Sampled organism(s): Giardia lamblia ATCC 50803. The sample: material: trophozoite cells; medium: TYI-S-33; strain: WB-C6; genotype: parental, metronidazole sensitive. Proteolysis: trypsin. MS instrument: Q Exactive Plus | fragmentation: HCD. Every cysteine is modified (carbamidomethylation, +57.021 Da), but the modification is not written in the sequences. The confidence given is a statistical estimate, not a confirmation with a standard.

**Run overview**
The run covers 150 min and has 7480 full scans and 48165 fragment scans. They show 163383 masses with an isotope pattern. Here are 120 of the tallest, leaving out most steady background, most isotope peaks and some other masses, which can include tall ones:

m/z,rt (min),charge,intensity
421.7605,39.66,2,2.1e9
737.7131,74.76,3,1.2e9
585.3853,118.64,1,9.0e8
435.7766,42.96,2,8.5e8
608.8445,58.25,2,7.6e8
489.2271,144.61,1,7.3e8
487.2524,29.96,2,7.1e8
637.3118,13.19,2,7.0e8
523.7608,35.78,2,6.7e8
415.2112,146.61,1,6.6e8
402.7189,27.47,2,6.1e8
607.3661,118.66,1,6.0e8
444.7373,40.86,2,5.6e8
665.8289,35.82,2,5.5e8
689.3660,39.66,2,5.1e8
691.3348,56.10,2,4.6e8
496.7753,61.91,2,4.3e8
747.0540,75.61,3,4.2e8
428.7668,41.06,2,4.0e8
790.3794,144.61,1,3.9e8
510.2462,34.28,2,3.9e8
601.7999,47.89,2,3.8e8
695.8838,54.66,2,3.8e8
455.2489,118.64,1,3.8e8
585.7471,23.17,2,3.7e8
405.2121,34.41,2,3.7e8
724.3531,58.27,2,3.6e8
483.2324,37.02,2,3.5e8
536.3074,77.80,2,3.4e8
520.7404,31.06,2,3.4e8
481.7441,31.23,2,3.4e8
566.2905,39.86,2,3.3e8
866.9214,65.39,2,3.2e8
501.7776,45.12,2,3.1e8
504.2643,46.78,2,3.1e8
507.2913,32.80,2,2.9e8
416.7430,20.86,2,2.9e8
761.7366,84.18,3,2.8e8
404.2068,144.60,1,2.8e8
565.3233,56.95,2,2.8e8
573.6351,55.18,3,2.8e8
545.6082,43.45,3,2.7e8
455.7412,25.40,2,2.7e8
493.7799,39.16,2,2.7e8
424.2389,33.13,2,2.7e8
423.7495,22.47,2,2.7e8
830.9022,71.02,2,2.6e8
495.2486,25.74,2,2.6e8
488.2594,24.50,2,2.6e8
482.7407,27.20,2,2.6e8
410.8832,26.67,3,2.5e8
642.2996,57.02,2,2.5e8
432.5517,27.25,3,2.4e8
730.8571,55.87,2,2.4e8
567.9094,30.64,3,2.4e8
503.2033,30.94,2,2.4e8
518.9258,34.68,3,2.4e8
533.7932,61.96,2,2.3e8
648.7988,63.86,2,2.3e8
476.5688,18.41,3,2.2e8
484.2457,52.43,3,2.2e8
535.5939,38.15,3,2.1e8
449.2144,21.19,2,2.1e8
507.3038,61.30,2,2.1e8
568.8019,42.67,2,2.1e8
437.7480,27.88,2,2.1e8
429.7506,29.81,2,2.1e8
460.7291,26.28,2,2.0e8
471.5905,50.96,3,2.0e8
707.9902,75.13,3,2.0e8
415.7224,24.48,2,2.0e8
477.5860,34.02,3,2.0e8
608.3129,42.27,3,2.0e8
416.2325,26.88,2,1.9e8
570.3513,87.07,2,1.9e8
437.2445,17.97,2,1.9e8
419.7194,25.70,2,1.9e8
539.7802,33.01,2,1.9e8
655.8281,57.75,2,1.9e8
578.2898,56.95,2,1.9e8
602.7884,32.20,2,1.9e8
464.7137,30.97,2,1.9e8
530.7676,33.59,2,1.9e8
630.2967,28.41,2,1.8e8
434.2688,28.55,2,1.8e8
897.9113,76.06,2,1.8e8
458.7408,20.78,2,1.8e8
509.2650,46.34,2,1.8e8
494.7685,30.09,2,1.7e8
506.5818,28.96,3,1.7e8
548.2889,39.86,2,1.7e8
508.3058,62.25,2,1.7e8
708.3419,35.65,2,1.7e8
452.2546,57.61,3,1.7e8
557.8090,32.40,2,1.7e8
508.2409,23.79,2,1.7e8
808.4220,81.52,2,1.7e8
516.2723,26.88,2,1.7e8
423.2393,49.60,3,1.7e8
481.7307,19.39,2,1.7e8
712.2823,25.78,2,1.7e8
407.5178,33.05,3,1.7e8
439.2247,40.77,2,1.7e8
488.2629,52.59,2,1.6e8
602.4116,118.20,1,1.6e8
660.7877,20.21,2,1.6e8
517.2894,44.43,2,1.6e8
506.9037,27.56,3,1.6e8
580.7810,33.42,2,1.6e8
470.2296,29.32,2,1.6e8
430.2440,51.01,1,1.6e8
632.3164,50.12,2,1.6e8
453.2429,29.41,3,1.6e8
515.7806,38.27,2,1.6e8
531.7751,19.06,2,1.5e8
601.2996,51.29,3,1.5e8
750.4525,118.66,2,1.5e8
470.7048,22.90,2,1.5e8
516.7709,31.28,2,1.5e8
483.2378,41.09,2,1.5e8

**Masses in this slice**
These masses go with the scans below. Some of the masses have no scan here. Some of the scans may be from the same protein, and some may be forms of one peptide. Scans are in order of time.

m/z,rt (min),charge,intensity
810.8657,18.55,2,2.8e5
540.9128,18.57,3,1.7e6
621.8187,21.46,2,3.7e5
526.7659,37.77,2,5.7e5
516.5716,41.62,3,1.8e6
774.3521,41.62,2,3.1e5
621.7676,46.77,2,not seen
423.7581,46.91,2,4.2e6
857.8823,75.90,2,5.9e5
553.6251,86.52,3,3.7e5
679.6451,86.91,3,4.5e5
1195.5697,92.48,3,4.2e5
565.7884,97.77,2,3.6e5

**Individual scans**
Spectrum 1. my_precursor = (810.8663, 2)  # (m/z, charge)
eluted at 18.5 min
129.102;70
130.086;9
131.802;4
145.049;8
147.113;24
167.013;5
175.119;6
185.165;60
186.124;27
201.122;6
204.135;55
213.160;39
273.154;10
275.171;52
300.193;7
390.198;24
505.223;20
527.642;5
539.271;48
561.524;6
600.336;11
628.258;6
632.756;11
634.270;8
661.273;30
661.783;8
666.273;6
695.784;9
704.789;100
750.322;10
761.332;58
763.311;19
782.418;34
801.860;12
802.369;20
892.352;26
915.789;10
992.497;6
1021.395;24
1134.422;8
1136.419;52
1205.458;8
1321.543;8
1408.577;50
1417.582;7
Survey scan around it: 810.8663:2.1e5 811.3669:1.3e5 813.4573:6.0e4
Top candidate: VLSGKDEEEEDDAGK - 99%
Assigned peaks: 129.102 y1-H2O; 130.086 y1-NH3; 147.113 y1; 185.165 a2; 186.124 y2-H2O; 201.122 int(LS); 204.135 y2; 213.160 b2; 273.154 int(SGK); 275.171 y3; 300.193 b3; 390.198 y4; 505.223 y5; 600.336 b6; 632.756 y11++; 634.270 y6; 661.273 y12++; 695.784 y13-H2O++; 704.789 y13++; 761.332 y14++; 763.311 y7; 801.860 precursor-H2O++; 802.369 precursor-H2O++ isotope; 892.352 y8; 1021.395 y9; 1136.419 y10; 1321.543 y12; 1408.577 y13; 1417.582 b13

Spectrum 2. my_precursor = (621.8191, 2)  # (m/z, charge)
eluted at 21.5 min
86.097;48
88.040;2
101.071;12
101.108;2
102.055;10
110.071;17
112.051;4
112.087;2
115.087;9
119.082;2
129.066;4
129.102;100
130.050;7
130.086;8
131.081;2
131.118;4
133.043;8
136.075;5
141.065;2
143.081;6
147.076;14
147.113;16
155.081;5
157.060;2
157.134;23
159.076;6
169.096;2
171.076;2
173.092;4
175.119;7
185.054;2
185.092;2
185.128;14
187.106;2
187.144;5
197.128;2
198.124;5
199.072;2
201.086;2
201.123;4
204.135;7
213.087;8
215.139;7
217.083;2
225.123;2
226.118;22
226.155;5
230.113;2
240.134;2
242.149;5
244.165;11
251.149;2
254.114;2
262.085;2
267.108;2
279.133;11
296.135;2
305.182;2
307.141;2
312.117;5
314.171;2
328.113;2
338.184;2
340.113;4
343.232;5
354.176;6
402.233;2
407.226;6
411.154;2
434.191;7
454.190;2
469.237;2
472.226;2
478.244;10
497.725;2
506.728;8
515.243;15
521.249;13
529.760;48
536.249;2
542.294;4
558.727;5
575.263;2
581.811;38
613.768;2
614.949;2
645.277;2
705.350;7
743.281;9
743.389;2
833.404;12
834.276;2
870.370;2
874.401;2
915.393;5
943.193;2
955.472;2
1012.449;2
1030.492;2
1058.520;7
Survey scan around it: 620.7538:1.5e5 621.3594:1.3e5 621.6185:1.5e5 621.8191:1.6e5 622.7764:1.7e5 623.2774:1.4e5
Top candidate: ALPQQSSESAPK - 98%
Assigned peaks: 86.097 Imm-L/I; 101.071 Imm-Q; 101.108 Imm-K; 102.055 Imm-E; 129.102 y1-H2O; 130.086 y1-NH3; 147.113 y1; 157.134 a2; 185.128 b2; 226.155 y2-H2O; 244.165 y2; 354.176 int(PQQ); 402.233 y4; 472.226 y9-H2O++; 521.249 y10-NH3++; 529.760 y10++; 705.350 y7; 833.404 y8; 1058.520 y10

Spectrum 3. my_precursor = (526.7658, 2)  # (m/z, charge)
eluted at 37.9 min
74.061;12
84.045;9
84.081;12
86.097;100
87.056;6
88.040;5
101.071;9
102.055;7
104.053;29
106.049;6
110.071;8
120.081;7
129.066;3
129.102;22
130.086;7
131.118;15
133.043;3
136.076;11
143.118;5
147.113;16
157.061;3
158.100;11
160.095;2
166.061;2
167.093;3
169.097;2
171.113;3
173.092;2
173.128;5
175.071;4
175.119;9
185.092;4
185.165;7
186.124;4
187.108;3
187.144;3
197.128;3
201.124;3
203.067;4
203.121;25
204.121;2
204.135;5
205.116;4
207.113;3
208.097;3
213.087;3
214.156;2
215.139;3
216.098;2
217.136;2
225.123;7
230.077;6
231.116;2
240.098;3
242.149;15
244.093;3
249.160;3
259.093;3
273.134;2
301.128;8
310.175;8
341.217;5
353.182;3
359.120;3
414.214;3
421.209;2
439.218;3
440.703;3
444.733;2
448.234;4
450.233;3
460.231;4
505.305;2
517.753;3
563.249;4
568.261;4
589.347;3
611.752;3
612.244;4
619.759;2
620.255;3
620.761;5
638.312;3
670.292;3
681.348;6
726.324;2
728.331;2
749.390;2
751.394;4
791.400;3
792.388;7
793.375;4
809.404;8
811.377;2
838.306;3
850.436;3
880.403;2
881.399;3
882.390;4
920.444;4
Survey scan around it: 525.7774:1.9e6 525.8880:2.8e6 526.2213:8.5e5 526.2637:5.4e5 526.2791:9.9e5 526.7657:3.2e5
Top candidate: YHIYGVDGK with an M+1 precursor - 55%; alternatively other - 45%
Assigned peaks: 84.081 Imm-K-NH3; 86.097 Imm-L/I; 88.040 Imm-D; 110.071 Imm-H; 129.102 y1-H2O; 130.086 y1-NH3; 136.076 Imm-Y; 147.113 y1; 186.124 y2-H2O; 187.108 y2-NH3; 204.135 y2; 273.134 a2; 301.128 b2; 414.214 b3; 444.733 y8++; 517.753 precursor-NH3++; 638.312 y6; 751.394 y7

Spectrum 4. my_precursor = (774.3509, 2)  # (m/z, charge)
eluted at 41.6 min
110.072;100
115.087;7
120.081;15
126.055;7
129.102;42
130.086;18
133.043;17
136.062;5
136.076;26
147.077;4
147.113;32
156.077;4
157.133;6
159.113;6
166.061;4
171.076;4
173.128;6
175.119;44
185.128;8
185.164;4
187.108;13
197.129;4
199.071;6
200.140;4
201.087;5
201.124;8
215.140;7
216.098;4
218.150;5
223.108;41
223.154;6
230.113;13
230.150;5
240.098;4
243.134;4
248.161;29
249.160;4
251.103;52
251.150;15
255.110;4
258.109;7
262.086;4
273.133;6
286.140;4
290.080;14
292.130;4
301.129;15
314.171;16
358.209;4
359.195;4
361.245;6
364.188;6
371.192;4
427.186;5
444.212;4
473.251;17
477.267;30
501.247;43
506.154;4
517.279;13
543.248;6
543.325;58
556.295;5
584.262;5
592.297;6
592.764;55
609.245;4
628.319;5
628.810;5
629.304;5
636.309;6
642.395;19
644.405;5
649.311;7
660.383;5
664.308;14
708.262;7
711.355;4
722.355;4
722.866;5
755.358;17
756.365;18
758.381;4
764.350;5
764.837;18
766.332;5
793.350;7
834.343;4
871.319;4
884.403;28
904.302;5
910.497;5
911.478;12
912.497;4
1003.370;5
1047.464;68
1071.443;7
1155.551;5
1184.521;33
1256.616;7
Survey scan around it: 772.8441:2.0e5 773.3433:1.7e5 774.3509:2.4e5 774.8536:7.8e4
Top candidate: SYIHYEYDTQTK - 99%
Assigned peaks: 110.072 Imm-H; 129.102 y1-H2O; 130.086 y1-NH3; 136.076 Imm-Y; 147.113 y1; 223.108 a2; 223.154 int(IH-CO); 230.113 int(TQ); 230.150 y2-H2O; 248.161 y2; 251.103 b2; 251.150 int(IH); 273.133 int(HY-CO); 301.129 int(HY); 358.209 y3-H2O; 359.195 y3-NH3; 364.188 b3; 473.251 a4; 477.267 y4; 501.247 b4; 592.297 y5; 592.764 y9++; 649.311 y10++; 664.308 b5; 755.358 y6; 793.350 b6; 884.403 y7; 1047.464 y8; 1071.443 b8; 1184.521 y9
Another precursor seems to contribute: CETDEHMVPSAIR/2 at m/z 772.84, with 175.119 y1; 290.080 b2; 506.154 b4; 543.325 y5; 642.395 y6; 910.497 y8

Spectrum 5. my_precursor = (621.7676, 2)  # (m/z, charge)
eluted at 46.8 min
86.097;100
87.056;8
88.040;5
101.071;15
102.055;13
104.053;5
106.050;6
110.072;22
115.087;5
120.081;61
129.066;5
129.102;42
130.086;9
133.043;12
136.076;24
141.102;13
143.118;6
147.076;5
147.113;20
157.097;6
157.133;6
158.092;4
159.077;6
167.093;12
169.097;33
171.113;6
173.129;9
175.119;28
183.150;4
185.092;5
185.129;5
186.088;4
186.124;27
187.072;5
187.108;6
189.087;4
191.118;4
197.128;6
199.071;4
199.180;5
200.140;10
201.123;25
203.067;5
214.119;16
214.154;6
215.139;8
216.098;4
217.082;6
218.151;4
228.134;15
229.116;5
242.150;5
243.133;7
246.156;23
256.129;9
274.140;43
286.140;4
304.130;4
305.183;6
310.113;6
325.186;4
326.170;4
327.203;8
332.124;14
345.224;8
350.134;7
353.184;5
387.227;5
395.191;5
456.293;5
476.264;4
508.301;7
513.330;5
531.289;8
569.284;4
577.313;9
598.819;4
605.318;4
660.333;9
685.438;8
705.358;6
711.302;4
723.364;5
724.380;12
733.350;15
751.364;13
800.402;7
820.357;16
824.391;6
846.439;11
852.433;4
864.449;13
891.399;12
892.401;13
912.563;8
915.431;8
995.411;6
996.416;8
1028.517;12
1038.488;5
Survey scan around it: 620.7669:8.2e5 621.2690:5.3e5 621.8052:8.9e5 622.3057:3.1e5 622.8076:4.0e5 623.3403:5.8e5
Top candidate: unassigned

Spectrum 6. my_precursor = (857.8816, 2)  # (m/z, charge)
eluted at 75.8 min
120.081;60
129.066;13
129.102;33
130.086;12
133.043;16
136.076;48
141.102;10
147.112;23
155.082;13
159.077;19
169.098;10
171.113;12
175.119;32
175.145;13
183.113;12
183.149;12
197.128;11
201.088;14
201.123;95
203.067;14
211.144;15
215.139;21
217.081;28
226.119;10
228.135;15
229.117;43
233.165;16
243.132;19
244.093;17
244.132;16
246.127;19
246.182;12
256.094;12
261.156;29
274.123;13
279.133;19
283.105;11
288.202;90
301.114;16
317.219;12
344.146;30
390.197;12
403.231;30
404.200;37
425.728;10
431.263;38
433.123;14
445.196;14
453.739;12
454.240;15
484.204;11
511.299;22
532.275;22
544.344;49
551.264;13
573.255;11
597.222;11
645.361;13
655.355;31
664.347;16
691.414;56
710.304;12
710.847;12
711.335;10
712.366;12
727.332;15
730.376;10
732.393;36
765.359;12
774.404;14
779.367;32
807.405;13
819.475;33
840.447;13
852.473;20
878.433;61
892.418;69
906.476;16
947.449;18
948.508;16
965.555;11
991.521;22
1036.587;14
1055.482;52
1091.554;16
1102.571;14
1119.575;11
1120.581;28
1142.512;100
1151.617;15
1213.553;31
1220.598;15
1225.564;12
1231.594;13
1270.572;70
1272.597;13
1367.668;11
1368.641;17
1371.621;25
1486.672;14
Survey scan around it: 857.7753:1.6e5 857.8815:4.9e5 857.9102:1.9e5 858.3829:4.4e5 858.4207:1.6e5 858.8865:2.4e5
Top candidate: DLDTGASYCSIEDLR - 99%
Assigned peaks: 133.043 Imm-C(cam); 136.076 Imm-Y; 175.119 y1; 201.123 a2; 229.117 b2; 288.202 y2; 344.146 b3; 403.231 y3; 445.196 b4; 484.204 b5-H2O; 532.275 y4; 573.255 b6; 645.361 y5; 732.393 y6; 892.418 y7; 1055.482 y8; 1142.512 y9; 1213.553 y10; 1270.572 y11; 1371.621 y12; 1486.672 y13

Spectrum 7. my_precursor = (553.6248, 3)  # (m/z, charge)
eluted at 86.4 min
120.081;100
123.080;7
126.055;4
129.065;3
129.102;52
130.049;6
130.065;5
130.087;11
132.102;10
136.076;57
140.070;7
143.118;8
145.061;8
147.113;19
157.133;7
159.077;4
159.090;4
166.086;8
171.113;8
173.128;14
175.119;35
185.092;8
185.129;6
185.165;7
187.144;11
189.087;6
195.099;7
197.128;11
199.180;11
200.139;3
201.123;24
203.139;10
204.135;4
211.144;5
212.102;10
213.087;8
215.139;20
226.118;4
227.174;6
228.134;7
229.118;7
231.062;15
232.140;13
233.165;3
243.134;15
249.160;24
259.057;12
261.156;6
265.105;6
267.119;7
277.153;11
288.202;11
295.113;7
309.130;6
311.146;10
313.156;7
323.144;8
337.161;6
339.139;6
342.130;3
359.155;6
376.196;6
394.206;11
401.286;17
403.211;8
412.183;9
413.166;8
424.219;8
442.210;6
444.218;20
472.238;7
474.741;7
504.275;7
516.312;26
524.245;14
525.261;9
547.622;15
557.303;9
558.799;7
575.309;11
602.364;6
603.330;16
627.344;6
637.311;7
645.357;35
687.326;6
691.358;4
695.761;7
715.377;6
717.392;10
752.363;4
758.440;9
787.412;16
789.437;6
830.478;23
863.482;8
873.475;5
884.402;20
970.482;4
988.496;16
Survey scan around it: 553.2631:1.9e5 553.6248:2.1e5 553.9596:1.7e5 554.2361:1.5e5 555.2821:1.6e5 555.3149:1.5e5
Top candidate: QTEALKDDIEDLLR - 99%
Assigned peaks: 175.119 y1; 212.102 b2-H2O; 213.087 b2-NH3; 288.202 y2; 342.130 b3-NH3; 359.155 b3; 401.286 y3; 412.183 b4-H2O; 413.166 b4-NH3; 442.210 b8-H2O++; 472.238 int(LKDD); 516.312 y4; 525.261 b5-H2O; 547.622 precursor-H2O+++; 558.799 y9++; 627.344 y5-H2O; 645.357 y5; 715.377 y12++; 758.440 y6; 873.475 y7; 884.402 b8-NH3; 970.482 y8-H2O; 988.496 y8

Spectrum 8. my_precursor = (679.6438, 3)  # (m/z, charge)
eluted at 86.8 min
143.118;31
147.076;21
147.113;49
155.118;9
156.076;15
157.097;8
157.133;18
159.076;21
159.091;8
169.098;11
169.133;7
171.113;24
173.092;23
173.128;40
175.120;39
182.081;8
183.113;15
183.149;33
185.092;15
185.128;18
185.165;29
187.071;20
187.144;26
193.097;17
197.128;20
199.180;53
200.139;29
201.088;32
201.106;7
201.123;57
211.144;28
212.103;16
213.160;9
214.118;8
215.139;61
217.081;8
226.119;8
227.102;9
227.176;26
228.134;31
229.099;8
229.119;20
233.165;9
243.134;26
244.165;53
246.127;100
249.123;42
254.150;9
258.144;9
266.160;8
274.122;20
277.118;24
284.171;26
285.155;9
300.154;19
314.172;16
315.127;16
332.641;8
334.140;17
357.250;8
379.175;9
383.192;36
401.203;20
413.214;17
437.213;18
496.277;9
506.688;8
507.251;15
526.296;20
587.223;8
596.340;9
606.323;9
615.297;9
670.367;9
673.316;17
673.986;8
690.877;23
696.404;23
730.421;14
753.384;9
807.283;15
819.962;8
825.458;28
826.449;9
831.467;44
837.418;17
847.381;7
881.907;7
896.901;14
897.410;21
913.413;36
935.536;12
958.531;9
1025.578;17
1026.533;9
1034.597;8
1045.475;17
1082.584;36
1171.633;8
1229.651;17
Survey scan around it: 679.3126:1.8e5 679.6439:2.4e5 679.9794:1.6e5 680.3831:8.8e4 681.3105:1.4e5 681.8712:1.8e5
Top candidate: CIDGSNCFGSIEAVLEHK with an M+1 precursor - 99%
Assigned peaks: 147.113 y1; 246.127 a2; 258.144 int(GSI); 266.160 y2-H2O; 274.122 b2; 284.171 y2; 300.154 int(EAV); 314.172 int(IEA); 401.203 int(SIEA); 413.214 y3; 526.296 y4; 606.323 y11-H2O++; 696.404 y6; 807.283 b7; 881.907 y16++; 1082.584 y10; 1229.651 y11

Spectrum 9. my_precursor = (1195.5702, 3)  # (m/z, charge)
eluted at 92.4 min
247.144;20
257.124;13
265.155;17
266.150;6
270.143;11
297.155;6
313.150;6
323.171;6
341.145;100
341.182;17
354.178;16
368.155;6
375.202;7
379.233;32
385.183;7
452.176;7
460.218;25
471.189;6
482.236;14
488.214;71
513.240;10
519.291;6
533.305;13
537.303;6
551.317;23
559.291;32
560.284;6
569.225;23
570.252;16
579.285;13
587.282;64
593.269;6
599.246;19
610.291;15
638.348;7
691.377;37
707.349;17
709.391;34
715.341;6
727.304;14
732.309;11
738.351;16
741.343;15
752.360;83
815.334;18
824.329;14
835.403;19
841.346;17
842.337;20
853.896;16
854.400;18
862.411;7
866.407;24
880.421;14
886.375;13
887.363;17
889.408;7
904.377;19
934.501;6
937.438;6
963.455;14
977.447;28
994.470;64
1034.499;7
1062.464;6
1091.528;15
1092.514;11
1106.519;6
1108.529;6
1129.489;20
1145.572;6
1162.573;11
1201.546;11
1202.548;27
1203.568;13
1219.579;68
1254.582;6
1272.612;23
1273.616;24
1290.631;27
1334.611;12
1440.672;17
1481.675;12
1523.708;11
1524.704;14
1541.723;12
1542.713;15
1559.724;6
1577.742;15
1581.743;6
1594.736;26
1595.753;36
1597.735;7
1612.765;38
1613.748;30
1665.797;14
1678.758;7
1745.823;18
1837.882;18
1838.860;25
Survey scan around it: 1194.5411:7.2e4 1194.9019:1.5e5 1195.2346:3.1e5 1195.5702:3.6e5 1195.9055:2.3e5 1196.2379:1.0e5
Top candidate: TAPAPISAPQNNDYTAPQPQQQQQQQPDQFVF with an M+2 precursor - 90%
Assigned peaks: 247.144 y2-H2O; 265.155 y2; 266.150 int(PAP); 270.143 b3; 297.155 int(APQ); 323.171 b4-H2O; 341.145 int(QPD); 341.182 b4; 354.178 int(QPQ); 375.202 int(QFV); 379.233 int(PAPI); 385.183 int(QQQ); 482.236 int(QPQQ); 488.214 int(PDQF); 513.240 int(QQQQ); 533.305 b6-H2O; 537.303 int(PAPISA); 551.317 b6; 579.285 int(PQPQQ); 587.282 int(PDQFV); 610.291 int(PQQQQ); 638.348 b7; 691.377 b8-H2O; 707.349 int(PQPQQQ); 709.391 b8; 738.351 int(PQQQQQ); 752.360 y6; 862.411 y7-H2O; 880.421 y7; 934.501 b10; 1145.572 b12-NH3; 1162.573 b12; 1440.672 b14; 1523.708 b15-H2O; 1524.704 b15-NH3; 1541.723 b15; 1542.713 b15 isotope; 1594.736 b16-H2O; 1595.753 b16-NH3; 1612.765 b16; 1745.823 y14; 1837.882 b18

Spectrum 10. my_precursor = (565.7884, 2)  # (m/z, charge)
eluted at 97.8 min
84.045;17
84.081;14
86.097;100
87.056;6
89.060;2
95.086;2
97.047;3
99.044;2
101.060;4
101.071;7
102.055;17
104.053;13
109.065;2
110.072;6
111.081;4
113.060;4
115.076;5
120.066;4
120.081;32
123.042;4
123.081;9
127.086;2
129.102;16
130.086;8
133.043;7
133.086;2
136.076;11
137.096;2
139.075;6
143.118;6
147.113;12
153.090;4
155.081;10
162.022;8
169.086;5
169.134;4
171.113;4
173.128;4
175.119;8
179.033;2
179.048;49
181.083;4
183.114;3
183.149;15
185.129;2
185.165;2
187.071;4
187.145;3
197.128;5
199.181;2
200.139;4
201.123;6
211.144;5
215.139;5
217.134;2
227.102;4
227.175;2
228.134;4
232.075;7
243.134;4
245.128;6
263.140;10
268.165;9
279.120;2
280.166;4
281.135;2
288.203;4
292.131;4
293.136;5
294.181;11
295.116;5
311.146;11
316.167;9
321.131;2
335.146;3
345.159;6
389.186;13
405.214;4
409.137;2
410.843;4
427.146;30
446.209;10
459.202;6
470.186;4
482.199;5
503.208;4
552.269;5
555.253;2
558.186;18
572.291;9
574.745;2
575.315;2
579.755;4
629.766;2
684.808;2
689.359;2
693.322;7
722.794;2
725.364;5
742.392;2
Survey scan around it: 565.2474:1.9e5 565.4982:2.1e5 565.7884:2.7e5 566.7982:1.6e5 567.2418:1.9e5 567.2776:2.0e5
Top candidate: CALNILGPLC - 85%; alternatively CALNLLGPIC - 15%
Leucine and isoleucine cannot be told apart here.
Assigned peaks for the leading candidate: 86.097 Imm-L/I; 87.056 Imm-N; 133.043 a1; 179.048 y1; 232.075 b2; 268.165 int(LGP); 292.131 y2; 345.159 b3; 389.186 y3; 446.209 y4; 459.202 b4; 572.291 b5; 725.364 b7-NH3; 742.392 b7

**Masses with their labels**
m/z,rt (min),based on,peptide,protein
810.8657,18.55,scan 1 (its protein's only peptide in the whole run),VLSGKDEEEEDDAGK,Serine esterase (A8B3C3) (rests on one peptide)
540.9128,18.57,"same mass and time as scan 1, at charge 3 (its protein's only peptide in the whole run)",VLSGKDEEEEDDAGK,Serine esterase (A8B3C3) (rests on one peptide)
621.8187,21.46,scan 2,ALPQQSSESAPK,Golgi apparatus membrane protein TVP23 homolog (A8BX64)
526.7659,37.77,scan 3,YHIYGVDGK with an M+1 precursor (uncertain),"Golgi apparatus membrane protein TVP23 homolog (A8BX64), if the peptide is right"
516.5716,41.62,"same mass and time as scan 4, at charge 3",SYIHYEYDTQTK,Golgi apparatus membrane protein TVP23 homolog (A8BX64)
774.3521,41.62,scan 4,SYIHYEYDTQTK,Golgi apparatus membrane protein TVP23 homolog (A8BX64)
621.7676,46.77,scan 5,unlabelled,-
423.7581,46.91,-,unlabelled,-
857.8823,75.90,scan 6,DLDTGASYCSIEDLR,Uncharacterized protein (A8BAW8)
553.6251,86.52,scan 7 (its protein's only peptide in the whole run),QTEALKDDIEDLLR,Uncharacterized protein (D3KG04) (rests on one peptide)
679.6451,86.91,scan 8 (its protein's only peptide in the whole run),CIDGSNCFGSIEAVLEHK with an M+1 precursor,Uncharacterized protein (D3KG04) (rests on one peptide)
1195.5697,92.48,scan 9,TAPAPISAPQNNDYTAPQPQQQQQQQPDQFVF with an M+2 precursor,Golgi apparatus membrane protein TVP23 homolog (A8BX64)
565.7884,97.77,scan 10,CALNILGPLC,Uncharacterized protein (A8BAW8)

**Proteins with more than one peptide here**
- Scans 2, 4 and 9: 3 peptides of Golgi apparatus membrane protein TVP23 homolog (GL50803_0012035, A8BX64). These scans cover residues 18-29, 107-118 and 200-231 of its 231 residues. Scan 3 may belong here too.
- Scans 6 and 10: 2 peptides of Uncharacterized protein (GL50803_0010791, A8BAW8). These scans cover residues 100-114 and 154-163 of its 163 residues.
- Scans 7 and 8: 2 peptides of Uncharacterized protein (GL50803_0016944, D3KG04). These scans cover residues 971-988 and 1274-1287 of its 1295 residues.